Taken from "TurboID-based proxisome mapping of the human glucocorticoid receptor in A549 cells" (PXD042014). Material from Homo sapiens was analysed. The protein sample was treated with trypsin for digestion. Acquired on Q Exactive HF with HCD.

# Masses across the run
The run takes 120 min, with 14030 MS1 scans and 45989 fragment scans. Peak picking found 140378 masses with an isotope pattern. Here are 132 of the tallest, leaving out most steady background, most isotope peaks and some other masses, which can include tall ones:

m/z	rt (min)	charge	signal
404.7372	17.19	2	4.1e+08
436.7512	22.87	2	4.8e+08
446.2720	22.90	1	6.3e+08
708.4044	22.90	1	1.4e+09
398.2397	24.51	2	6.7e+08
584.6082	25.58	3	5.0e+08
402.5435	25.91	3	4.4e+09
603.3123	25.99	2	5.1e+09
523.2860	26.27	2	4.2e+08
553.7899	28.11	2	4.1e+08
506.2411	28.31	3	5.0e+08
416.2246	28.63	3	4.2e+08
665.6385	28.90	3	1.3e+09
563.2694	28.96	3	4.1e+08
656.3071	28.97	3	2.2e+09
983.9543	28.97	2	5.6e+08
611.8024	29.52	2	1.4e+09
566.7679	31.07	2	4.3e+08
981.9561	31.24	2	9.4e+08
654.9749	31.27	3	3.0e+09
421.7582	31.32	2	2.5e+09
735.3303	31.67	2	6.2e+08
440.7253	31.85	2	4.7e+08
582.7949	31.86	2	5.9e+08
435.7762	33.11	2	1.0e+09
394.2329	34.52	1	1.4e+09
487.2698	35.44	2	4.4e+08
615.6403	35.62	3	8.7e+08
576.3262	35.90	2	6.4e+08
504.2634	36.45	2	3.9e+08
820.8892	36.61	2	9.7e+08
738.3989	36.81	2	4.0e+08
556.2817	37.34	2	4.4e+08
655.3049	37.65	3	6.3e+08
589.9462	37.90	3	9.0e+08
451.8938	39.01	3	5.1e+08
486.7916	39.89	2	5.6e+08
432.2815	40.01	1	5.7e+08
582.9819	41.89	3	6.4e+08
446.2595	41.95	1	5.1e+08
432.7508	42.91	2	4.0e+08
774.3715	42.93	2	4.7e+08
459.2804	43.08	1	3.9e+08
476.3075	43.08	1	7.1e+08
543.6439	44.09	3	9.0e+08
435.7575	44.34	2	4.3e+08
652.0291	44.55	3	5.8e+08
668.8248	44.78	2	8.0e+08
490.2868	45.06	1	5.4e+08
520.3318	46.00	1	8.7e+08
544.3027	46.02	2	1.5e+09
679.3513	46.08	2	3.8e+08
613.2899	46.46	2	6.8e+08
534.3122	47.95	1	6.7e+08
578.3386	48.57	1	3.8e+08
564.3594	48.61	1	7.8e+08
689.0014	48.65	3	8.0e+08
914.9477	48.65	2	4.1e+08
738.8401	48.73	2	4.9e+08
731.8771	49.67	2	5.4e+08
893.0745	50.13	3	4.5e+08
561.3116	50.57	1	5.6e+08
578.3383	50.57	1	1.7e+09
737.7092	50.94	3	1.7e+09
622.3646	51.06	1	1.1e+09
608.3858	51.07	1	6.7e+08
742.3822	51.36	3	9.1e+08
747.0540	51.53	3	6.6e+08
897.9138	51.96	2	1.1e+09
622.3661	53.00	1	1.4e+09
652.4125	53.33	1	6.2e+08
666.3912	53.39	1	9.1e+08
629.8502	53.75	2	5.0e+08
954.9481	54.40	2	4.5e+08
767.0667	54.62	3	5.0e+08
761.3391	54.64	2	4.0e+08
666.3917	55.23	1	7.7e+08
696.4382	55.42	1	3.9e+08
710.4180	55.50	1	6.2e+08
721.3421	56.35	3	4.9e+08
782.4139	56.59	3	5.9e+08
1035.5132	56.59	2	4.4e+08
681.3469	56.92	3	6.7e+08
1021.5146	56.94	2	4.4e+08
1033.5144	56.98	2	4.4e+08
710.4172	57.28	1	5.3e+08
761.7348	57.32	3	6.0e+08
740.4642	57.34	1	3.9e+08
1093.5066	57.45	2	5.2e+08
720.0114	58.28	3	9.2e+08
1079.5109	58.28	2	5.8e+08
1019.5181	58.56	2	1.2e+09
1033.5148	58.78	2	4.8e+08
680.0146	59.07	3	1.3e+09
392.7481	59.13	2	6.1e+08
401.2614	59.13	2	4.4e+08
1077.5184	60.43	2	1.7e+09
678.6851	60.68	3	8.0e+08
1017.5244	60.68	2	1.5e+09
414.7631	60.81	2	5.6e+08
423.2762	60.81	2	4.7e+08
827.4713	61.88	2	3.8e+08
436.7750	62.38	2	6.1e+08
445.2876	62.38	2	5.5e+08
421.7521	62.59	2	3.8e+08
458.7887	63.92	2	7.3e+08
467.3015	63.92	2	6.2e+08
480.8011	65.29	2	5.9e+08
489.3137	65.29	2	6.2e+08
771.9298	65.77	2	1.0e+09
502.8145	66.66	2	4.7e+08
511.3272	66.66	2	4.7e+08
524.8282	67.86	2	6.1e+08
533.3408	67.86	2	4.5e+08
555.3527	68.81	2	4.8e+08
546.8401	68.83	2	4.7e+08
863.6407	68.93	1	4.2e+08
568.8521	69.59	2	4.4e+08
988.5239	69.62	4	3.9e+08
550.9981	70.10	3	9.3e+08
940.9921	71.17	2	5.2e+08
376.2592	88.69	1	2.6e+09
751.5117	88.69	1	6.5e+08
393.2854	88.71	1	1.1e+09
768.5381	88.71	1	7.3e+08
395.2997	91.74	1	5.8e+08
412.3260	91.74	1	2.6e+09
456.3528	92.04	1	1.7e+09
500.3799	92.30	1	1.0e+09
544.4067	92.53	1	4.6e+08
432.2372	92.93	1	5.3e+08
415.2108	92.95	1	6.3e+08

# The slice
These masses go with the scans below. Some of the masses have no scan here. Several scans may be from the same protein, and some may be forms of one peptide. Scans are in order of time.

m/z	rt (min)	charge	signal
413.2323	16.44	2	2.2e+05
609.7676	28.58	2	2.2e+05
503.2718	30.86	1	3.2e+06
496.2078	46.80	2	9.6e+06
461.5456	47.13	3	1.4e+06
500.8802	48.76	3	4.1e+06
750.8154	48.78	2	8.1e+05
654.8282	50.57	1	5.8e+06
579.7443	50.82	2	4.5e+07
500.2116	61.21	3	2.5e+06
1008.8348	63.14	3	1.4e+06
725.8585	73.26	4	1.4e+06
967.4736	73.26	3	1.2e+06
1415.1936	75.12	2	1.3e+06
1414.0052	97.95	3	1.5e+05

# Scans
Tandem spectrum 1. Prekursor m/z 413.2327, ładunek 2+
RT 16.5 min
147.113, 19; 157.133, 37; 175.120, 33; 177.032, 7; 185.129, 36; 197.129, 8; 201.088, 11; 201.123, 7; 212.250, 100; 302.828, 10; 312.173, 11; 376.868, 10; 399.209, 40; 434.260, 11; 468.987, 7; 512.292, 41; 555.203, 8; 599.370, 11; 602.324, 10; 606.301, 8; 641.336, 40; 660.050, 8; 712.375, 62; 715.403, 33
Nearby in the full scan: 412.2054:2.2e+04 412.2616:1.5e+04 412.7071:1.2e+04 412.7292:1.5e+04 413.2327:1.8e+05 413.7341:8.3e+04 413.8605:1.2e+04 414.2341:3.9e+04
Putative peptide: LAEISHR (99%)
What each peak is: a2 = 157.133 | y1 = 175.120 | b2 = 185.129 | internal-AE = 201.088 | internal-IS = 201.123 | y2 = 312.173 | y3 = 399.209 | y4 = 512.292 | y5 = 641.336 | y6 = 712.375

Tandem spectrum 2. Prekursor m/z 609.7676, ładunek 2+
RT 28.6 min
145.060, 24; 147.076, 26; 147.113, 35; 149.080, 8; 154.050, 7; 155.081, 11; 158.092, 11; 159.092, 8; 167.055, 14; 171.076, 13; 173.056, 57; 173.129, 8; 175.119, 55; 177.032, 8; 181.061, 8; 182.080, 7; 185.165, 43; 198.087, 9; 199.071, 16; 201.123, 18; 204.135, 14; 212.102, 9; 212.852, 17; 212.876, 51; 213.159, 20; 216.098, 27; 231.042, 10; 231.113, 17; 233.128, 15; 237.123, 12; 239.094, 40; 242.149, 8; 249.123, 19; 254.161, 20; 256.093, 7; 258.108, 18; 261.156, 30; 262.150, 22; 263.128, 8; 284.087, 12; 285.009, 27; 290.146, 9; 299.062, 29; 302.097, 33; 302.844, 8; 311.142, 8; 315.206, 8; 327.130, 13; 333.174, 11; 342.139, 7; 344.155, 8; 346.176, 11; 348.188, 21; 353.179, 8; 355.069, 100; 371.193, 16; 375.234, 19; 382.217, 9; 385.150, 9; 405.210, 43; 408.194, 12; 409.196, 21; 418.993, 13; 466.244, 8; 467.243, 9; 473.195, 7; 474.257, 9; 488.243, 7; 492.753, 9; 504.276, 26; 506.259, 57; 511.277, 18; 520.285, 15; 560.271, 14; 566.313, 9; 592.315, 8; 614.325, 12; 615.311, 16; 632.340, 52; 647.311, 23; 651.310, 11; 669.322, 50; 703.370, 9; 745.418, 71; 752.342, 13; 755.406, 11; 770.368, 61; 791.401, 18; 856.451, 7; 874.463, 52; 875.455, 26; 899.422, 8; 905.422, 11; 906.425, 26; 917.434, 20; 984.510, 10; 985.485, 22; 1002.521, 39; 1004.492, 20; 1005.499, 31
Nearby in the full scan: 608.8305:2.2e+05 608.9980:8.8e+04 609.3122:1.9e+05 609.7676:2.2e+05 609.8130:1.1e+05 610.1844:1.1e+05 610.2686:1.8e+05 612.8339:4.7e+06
Putative peptide: GDEFTYTGSGGK (99%)
What each peak is: a2 = 145.060 | y1 = 147.113 | b2 = 173.056 | y2 = 204.135 | y3 = 261.156 | b3-H2O = 284.087 | b3 = 302.097 | y4 = 348.188 | y5 = 405.210 | y6-H2O = 488.243 | y6 = 506.259 | y7-H2O = 651.310 | y7 = 669.322 | y8 = 770.368 | y9-H2O = 899.422 | y9 = 917.434

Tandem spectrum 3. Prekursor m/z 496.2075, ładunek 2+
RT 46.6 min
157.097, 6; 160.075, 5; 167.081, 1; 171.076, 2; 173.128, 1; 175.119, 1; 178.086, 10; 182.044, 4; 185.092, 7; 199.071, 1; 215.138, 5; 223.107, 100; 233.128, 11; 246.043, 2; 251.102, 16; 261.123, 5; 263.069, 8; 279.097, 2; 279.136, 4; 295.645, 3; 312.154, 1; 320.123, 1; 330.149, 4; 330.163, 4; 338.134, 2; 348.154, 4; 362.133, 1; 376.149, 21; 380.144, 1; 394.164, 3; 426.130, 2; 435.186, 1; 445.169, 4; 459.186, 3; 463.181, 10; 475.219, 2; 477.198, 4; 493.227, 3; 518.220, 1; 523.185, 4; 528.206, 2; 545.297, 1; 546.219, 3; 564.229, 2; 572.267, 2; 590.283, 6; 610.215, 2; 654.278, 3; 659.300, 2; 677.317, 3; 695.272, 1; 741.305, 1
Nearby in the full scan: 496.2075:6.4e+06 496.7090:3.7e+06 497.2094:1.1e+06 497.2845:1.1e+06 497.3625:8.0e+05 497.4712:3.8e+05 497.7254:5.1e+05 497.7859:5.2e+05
Putative peptide: SYSPYDM[+15.9949]L (98%)
What each peak is: internal-SP-CO = 157.097 | internal-SP-H2O = 167.081 | internal-SP = 185.092 | y2-CH4SO = 215.138 | a2 = 223.107 | internal-PY-CO = 233.128 | b2 = 251.102 | internal-PY = 261.123 | internal-DM[+15.9949] = 263.069 | internal-YD = 279.097 | y2 = 279.136 | b3-H2O = 320.123 | y3-CH4SO = 330.163 | b3 = 338.134 | internal-YSP = 348.154 | y3-H2O = 376.149 | y3 = 394.164 | internal-YDM[+15.9949] = 426.130 | b4 = 435.186 | internal-SPYD = 463.181 | y4-CH4SO = 493.227 | internal-PYDM[+15.9949] = 523.185 | y5-CH4SO = 590.283 | y5 = 654.278 | y6-CH4SO = 677.317 | y6 = 741.305

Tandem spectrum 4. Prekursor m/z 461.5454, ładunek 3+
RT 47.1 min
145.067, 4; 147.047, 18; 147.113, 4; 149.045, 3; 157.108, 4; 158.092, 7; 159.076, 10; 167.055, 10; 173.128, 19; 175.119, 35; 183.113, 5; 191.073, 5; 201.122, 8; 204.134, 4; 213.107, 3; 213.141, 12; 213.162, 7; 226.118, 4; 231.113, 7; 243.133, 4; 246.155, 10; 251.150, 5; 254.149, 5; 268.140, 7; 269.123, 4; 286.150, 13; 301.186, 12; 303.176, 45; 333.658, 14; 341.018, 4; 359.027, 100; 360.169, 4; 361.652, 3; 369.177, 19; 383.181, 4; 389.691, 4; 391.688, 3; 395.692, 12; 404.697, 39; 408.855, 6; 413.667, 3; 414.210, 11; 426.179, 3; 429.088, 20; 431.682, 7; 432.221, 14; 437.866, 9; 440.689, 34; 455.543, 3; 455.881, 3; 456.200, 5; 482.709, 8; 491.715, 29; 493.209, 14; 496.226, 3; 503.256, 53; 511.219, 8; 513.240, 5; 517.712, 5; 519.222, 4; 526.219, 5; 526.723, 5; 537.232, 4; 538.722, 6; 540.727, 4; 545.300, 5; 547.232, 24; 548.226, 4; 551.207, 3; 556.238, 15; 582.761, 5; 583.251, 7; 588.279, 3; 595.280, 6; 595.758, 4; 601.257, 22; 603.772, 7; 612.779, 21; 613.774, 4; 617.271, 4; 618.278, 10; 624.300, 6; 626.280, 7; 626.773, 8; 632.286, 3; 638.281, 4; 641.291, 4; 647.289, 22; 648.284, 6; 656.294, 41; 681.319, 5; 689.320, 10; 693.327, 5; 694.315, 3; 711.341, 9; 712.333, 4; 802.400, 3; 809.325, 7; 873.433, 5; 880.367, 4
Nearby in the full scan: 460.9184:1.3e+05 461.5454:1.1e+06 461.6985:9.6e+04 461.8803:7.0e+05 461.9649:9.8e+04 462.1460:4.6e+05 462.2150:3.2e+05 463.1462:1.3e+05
Putative peptide: REQECYAAEQR (90%)
What each peak is: y1-H2O = 157.108 | y1-NH3 = 158.092 | y1 = 175.119 | b2-H2O = 268.140 | b2-NH3 = 269.123 | b2 = 286.150 | y2 = 303.176 | y6^2+ = 369.177 | b3 = 414.210 | b7-H2O^2+ = 431.682 | y3 = 432.221 | b7^2+ = 440.689 | precursor-H2O^3+ = 455.543 | precursor-H2O^3+ isotope = 455.881 | y4 = 503.256 | b4-NH3 = 526.219 | b9^2+ = 540.727 | b10-H2O^2+ = 595.758 | b6 = 809.325 | b7 = 880.367

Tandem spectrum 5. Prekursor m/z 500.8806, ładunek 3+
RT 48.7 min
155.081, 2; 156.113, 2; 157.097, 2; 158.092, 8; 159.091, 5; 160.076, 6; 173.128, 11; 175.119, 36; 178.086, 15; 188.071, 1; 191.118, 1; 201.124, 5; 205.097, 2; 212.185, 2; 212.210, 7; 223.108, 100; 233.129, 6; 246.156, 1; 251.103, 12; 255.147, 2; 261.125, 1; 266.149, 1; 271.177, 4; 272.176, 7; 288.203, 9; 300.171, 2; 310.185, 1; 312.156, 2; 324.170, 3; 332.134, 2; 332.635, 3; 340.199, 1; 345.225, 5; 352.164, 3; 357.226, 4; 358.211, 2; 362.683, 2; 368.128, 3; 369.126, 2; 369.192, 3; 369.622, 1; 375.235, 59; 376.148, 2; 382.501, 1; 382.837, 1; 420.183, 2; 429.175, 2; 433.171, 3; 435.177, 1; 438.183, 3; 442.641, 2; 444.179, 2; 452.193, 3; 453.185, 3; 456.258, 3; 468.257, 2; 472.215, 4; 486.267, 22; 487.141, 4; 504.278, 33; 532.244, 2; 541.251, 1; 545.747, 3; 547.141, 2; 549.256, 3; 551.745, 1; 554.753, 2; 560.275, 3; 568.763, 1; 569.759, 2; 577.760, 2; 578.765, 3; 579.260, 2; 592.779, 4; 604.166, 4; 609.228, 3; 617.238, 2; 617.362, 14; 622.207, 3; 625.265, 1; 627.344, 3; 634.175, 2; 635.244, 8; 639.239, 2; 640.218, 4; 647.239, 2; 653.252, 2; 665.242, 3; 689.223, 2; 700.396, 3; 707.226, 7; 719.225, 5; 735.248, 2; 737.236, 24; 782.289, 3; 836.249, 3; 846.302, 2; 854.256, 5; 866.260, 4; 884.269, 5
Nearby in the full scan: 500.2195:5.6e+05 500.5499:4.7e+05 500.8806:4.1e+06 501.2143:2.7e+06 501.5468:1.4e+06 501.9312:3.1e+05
Putative peptide: SYSPYDM[+15.9949]LESIR with an aluminium ion in place of three protons (+23.958 Da) (unlocalised) (90%)
What each peak is: y1-NH3 = 158.092 | internal-SI-CO = 173.128 | y1 = 175.119 | internal-SI = 201.124 | a2 = 223.108 | internal-PY-CO = 233.129 | b2 = 251.103 | internal-PY = 261.125 | y2-NH3 = 271.177 | y2 = 288.203 | y3-H2O = 357.226 | y3-NH3 = 358.211 | y3 = 375.235 | y7^2+ = 452.193 | y4-H2O = 486.267 | internal-SPYD[+23.9581] = 487.141 | y4 = 504.278 | internal-PYD[+23.9581]M[+15.9949] = 547.141 | y5 = 617.362 | y6-CH4SO = 700.396 | b6-H2O = 719.225 | b6 = 737.236 | b7-H2O = 866.260 | b7 = 884.269

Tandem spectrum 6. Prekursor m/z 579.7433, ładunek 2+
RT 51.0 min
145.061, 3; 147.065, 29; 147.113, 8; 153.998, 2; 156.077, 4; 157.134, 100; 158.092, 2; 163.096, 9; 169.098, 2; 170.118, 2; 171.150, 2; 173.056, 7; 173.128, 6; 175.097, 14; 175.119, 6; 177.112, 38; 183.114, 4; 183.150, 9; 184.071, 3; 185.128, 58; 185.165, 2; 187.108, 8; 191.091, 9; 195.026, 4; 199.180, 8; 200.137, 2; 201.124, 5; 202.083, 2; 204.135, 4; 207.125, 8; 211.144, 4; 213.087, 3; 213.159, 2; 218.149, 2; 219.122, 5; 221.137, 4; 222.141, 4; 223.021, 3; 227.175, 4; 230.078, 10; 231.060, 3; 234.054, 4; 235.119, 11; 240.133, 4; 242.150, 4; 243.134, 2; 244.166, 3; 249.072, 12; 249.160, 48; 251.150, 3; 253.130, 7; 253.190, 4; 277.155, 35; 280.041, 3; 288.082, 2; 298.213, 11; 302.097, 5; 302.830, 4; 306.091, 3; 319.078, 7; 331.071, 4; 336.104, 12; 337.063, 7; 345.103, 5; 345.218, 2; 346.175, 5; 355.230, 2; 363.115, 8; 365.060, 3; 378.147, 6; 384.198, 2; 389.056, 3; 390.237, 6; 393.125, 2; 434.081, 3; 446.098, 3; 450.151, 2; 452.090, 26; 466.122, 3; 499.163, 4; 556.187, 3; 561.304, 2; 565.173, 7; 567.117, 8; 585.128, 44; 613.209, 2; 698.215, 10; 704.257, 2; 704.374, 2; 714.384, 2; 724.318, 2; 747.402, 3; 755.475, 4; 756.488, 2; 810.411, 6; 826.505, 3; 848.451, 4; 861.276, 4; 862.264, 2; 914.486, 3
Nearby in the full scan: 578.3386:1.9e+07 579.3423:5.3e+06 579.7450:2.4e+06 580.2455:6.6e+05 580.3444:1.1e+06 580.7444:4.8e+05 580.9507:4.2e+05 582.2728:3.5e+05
Putative peptide: ALLYLC[+119.0041]GGDD (90%)
What each peak is: a2 = 157.134 | b2 = 185.128 | internal-GGD = 230.078 | y2-H2O = 231.060 | y2 = 249.072 | y3-H2O = 288.082 | b3 = 298.213 | y3 = 306.091 | internal-C[+119.0041]GG = 337.063 | y4-H2O = 345.103 | y4 = 363.115 | internal-LLY = 390.237 | internal-LC[+119.0041]G = 393.125 | internal-LC[+119.0041]GG = 450.151 | internal-C[+119.0041]GGD = 452.090 | internal-YLC[+119.0041]G = 556.187 | y5-H2O = 567.117 | y5 = 585.128 | y6 = 698.215 | y7 = 861.276

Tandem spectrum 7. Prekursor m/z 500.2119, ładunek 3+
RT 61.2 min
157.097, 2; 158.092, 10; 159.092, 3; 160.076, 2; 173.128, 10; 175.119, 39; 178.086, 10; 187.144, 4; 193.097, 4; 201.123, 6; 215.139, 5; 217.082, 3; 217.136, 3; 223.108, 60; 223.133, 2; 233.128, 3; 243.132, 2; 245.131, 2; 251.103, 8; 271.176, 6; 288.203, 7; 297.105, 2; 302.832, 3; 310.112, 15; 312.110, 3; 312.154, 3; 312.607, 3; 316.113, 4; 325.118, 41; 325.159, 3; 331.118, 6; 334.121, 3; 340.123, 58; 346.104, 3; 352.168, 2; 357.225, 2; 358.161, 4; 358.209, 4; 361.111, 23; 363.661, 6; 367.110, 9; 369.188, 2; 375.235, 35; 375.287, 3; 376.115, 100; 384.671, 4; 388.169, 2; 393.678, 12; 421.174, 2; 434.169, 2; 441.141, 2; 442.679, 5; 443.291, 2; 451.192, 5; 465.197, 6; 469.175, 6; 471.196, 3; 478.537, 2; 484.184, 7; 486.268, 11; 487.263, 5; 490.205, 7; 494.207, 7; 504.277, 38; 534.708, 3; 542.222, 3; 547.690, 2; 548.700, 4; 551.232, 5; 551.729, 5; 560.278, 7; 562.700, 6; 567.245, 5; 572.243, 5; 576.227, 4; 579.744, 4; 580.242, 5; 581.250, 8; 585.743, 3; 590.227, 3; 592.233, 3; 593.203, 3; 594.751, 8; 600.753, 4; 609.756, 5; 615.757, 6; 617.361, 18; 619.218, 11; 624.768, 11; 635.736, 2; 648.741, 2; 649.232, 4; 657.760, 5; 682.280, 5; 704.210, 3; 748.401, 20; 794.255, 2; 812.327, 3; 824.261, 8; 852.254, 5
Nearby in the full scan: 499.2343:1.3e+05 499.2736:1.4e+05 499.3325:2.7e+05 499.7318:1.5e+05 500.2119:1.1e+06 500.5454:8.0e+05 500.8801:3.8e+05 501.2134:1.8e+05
Compared with scan 5, this peptide measures about 2.01 Da lighter. Shared peaks include that scan's b2, y1, y2, y3, y4 and y5. Moved by the same mass, divided by the ion's charge: that scan's y7^2+ to 451.192.
Putative peptide: SYSPYDMLESIR with a calcium ion in place of two protons (+37.947 Da); the site is not settled (90%)
What each peak is: y1-NH3 = 158.092 | y1 = 175.119 | a2 = 223.108 | b2 = 251.103 | y2-NH3 = 271.176 | y2 = 288.203 | y3-H2O = 357.225 | y3-NH3 = 358.209 | y3 = 375.235 | y7-NH3^2+ = 442.679 | y7^2+ = 451.192 | y4-H2O = 486.268 | precursor-H2O^3+ = 494.207 | y4 = 504.277 | y9-H2O^2+ = 572.243 | b5-H2O = 580.242 | y9^2+ = 581.250 | y10-H2O^2+ = 615.757 | y5 = 617.361 | y10^2+ = 624.768 | y6 = 748.401

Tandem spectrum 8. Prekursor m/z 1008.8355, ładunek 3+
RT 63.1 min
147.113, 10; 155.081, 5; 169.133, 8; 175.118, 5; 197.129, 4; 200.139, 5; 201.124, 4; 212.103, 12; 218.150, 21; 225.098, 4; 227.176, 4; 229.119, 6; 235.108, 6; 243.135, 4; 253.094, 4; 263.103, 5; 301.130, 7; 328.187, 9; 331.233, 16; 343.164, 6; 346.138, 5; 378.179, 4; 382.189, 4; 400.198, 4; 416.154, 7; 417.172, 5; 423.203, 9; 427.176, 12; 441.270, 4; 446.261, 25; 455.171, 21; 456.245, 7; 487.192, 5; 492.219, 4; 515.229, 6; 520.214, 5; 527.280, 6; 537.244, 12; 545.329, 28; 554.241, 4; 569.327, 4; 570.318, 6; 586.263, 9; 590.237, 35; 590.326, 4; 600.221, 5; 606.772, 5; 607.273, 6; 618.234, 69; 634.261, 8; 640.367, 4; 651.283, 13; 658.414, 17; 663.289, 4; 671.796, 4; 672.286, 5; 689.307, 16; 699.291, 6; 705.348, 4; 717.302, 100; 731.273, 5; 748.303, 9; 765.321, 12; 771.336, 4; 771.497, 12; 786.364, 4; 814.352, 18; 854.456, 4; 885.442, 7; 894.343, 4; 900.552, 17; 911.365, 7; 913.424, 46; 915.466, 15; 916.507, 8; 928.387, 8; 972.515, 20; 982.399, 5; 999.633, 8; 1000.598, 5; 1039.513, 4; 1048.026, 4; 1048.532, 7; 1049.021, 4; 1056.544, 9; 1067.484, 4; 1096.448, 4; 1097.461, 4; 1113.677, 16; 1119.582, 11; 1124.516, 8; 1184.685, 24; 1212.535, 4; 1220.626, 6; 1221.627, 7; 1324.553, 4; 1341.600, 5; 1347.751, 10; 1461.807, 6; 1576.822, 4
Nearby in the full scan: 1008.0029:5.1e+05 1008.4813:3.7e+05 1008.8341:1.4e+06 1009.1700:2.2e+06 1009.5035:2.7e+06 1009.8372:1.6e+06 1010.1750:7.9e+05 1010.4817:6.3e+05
Putative peptide: MADHYVPVPGGPNNNNYANVELIVDIAK (99%)
What each peak is: y1 = 147.113 | internal-PG = 155.081 | internal-VP-CO = 169.133 | internal-VP = 197.129 | y2-H2O = 200.139 | y2-NH3 = 201.124 | internal-PN = 212.103 | y2 = 218.150 | internal-DH-CO = 225.098 | internal-LI = 227.176 | internal-VE = 229.119 | internal-YA = 235.108 | internal-EL = 243.135 | internal-DH = 253.094 | internal-HY = 301.130 | internal-IVD = 328.187 | y3 = 331.233 | internal-NVE = 343.164 | internal-HYV = 400.198 | internal-DHY = 416.154 | a4 = 427.176 | internal-LIVD = 441.270 | y4 = 446.261 | b4 = 455.171 | internal-NVEL = 456.245 | internal-ADHY = 487.192 | internal-PGGPNN = 537.244 | y5 = 545.329 | a5 = 590.237 | b5-H2O = 600.221 | b5 = 618.234 | y6 = 658.414 | a6 = 689.307 | b6-H2O = 699.291 | b6 = 717.302 | y7 = 771.497 | a7 = 786.364 | b7 = 814.352 | b8 = 913.424 | y20-NH3^2+ = 1048.026 | y20-NH3^2+ isotope = 1048.532 | y20^2+ = 1056.544 | b11 = 1124.516 | y11 = 1184.685 | y12 = 1347.751 | y13 = 1461.807

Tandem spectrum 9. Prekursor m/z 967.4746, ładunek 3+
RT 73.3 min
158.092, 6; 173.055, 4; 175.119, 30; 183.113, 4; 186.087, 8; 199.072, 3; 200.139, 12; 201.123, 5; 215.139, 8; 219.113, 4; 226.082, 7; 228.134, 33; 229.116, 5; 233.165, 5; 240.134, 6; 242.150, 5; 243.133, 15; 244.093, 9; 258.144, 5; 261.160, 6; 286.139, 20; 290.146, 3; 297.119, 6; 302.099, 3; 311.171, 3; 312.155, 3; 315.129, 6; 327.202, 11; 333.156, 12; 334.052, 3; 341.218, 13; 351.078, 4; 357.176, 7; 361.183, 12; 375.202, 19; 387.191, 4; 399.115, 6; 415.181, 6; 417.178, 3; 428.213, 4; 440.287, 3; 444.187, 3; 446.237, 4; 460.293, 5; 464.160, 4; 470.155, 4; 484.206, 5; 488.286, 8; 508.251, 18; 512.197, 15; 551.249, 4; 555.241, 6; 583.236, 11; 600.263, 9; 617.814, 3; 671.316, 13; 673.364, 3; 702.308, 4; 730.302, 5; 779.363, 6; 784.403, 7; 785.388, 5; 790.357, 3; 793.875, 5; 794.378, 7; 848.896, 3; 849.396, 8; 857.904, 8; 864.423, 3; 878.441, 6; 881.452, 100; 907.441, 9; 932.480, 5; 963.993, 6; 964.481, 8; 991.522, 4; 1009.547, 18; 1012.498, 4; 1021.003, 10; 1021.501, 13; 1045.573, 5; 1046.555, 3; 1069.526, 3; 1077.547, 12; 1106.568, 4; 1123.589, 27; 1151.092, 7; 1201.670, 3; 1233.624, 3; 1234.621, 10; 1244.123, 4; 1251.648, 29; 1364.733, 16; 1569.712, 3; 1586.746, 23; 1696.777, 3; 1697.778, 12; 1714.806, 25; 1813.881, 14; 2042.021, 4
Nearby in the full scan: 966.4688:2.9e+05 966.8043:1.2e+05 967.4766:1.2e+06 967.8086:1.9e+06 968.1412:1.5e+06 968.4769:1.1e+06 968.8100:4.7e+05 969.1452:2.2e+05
Putative peptide: GDLENAFLNLVQC[+119.0041]IQNKPLYFADR (90%)
What each peak is: y1-NH3 = 158.092 | b2 = 173.055 | y1 = 175.119 | internal-NA = 186.087 | internal-LN-CO = 200.139 | internal-DL-CO = 201.123 | internal-LE-CO = 215.139 | internal-AF = 219.113 | internal-EN-H2O = 226.082 | internal-LN = 228.134 | internal-DL = 229.116 | internal-FL-CO = 233.165 | internal-IQ = 242.150 | internal-LE = 243.133 | internal-EN = 244.093 | a3 = 258.144 | internal-FL = 261.160 | b3 = 286.139 | y2 = 290.146 | internal-ENA-H2O = 297.119 | internal-ENA = 315.129 | internal-NLV = 327.202 | internal-NAF = 333.156 | internal-LNL = 341.218 | internal-QC[+119.0041] = 351.078 | internal-LEN = 357.176 | y3 = 361.183 | internal-FLN = 375.202 | b4 = 415.181 | internal-LENA = 428.213 | internal-LNLV = 440.287 | internal-NAFL = 446.237 | internal-QC[+119.0041]I = 464.160 | internal-FLNL = 488.286 | y4 = 508.251 | b5-NH3 = 512.197 | b6-NH3 = 583.236 | b6 = 600.263 | y10-NH3^2+ = 617.814 | y5 = 671.316 | b7-NH3 = 730.302 | y6 = 784.403 | y12^2+ = 793.875 | y12^2+ isotope = 794.378 | y13-H2O^2+ = 848.896 | y13-NH3^2+ = 849.396 | y13^2+ = 857.904 | y7-NH3 = 864.423 | y7 = 881.452 | y14^2+ = 907.441 | y8 = 1009.547 | y16-NH3^2+ = 1012.498 | y16^2+ = 1021.003 | y16^2+ isotope = 1021.501 | b10-H2O = 1069.526 | y17^2+ = 1077.547 | y9-NH3 = 1106.568 | y9 = 1123.589 | y10-NH3 = 1234.621 | y10 = 1251.648 | y11 = 1364.733 | y12-NH3 = 1569.712 | y12 = 1586.746 | y13-NH3 = 1697.778 | y13 = 1714.806 | y14 = 1813.881

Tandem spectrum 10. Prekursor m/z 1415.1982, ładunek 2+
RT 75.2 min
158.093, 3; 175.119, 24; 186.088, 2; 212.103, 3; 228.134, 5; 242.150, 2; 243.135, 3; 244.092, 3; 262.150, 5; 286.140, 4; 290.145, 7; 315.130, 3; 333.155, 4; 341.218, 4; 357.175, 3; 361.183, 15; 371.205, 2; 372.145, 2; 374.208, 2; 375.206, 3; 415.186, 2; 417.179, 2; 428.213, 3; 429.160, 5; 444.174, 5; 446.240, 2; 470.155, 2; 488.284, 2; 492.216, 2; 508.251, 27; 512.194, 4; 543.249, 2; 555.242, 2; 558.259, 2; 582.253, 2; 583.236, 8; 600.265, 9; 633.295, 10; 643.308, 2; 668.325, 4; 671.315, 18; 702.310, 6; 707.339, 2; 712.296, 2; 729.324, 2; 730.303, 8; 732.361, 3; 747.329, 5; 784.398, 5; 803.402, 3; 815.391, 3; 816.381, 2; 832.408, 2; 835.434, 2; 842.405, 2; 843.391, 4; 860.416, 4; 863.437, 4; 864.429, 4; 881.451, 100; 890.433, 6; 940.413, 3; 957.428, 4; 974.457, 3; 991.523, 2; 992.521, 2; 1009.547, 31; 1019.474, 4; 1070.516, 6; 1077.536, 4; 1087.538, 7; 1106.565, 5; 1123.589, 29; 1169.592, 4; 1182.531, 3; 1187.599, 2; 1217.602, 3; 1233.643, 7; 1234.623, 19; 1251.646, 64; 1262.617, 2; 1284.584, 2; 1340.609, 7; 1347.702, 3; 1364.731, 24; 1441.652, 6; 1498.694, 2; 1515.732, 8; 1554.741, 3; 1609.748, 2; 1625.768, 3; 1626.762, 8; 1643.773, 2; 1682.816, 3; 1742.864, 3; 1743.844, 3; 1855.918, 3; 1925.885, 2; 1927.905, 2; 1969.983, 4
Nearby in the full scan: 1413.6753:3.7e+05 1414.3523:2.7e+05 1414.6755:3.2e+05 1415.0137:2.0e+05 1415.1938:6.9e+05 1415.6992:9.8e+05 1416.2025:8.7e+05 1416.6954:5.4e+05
Against scan 9, the neutral mass is about 71.02 Da lighter. The peaks in common include scan 9's y4, y5, y6, y7, y8, y9, y10 and y11. Shifted by that mass: that scan's y12 to 1515.732, y13 to 1643.773, y14 to 1742.864.
Putative peptide: GDLENAFLNLVQC[+47.9847]IQNKPLYFADR (90%)
What each peak is: y1-NH3 = 158.093 | y1 = 175.119 | internal-NA = 186.088 | internal-LN = 228.134 | internal-IQ = 242.150 | internal-LE = 243.135 | internal-EN = 244.092 | b3 = 286.140 | y2 = 290.145 | internal-ENA = 315.130 | internal-NAF = 333.155 | internal-LNL = 341.218 | internal-LEN = 357.175 | y3 = 361.183 | internal-QNK = 371.205 | internal-PLY = 374.208 | internal-FLN = 375.206 | b4 = 415.186 | internal-LENA = 428.213 | internal-NAFL = 446.240 | internal-FLNL = 488.284 | internal-LVQC[+47.9847] = 492.216 | y4 = 508.251 | b5-NH3 = 512.194 | b6-H2O = 582.253 | b6-NH3 = 583.236 | b6 = 600.265 | y5 = 671.315 | internal-PLYFAD = 707.339 | b7-H2O = 729.324 | b7-NH3 = 730.303 | b7 = 747.329 | y6 = 784.398 | b8-H2O = 842.405 | b8-NH3 = 843.391 | b8 = 860.416 | y7-H2O = 863.437 | y7-NH3 = 864.429 | y7 = 881.451 | b9-NH3 = 957.428 | b9 = 974.457 | y8-NH3 = 992.521 | y8 = 1009.547 | b10-NH3 = 1070.516 | b10 = 1087.538 | y9-NH3 = 1106.565 | y9 = 1123.589 | b11-NH3 = 1169.592 | y10-H2O = 1233.643 | y10-NH3 = 1234.623 | y10 = 1251.646 | y11-NH3 = 1347.702 | y11 = 1364.731 | y12-NH3 = 1498.694 | y12 = 1515.732 | y13-H2O = 1625.768 | y13-NH3 = 1626.762 | y13 = 1643.773 | y14 = 1742.864 | y16 = 1969.983

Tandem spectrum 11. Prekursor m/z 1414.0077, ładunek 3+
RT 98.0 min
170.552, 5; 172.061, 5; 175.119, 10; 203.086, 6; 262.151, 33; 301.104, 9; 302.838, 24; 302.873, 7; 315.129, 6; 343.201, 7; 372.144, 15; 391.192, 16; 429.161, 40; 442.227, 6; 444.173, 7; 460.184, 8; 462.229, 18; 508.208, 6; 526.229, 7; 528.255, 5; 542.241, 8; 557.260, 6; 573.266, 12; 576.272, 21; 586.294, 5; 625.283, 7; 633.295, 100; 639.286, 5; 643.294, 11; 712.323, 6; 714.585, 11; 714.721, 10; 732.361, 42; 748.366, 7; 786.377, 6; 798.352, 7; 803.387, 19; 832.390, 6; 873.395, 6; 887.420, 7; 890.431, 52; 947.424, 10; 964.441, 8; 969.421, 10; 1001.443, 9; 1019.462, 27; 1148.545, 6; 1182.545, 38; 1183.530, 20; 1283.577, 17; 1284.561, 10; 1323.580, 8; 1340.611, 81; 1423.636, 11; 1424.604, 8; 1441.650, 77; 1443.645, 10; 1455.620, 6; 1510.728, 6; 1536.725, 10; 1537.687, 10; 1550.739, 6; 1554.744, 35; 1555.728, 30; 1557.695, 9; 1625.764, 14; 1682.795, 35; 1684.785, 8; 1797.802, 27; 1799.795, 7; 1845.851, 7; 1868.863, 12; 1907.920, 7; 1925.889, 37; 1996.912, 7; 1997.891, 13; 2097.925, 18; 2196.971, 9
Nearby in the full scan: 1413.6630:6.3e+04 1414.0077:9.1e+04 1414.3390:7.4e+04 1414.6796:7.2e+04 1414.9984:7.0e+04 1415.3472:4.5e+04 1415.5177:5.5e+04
Putative peptide: no confident match

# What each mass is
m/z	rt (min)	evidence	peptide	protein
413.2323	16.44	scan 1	LAEISHR	DOCK7 (or a close relative)
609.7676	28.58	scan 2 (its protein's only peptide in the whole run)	GDEFTYTGSGGK	UHRF2 (rests on one peptide)
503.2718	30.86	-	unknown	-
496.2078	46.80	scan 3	SYSPYDM[+15.9949]L	ANXA2 (or a close relative)
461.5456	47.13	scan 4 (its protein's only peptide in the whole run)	REQECYAAEQR	CCDC15 (rests on one peptide)
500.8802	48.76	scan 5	SYSPYDM[+15.9949]LESIR, carrying an aluminium ion in place of three protons (+23.958 Da) at an undetermined site	ANXA2 (or a close relative)
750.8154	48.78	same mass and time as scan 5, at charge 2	SYSPYDM[+15.9949]LESIR with an aluminium ion in place of three protons (+23.958 Da); the site is not settled	ANXA2 (or a close relative)
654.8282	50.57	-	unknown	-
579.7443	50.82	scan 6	ALLYLC[+119.0041]GGDD	ANXA2 (or a close relative)
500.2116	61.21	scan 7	SYSPYDMLESIR and a calcium ion in place of two protons (+37.947 Da), position not fixed by the fragments	ANXA2 (or a close relative)
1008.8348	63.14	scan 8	MADHYVPVPGGPNNNNYANVELIVDIAK	ACACB
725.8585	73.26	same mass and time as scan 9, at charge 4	GDLENAFLNLVQC[+119.0041]IQNKPLYFADR	ANXA2
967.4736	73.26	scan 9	GDLENAFLNLVQC[+119.0041]IQNKPLYFADR	ANXA2
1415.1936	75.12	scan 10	GDLENAFLNLVQC[+47.9847]IQNKPLYFADR	ANXA2
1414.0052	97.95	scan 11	unknown	-

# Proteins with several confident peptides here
- Scans 3, 5, 6, 7, 9 and 10: 4 peptides of Annexin A2 (ANXA2, P07355). These scans cover residues 234-245, 250-273 and 330-339 of its 339 residues. 3 of the peptides could also come from a close relative.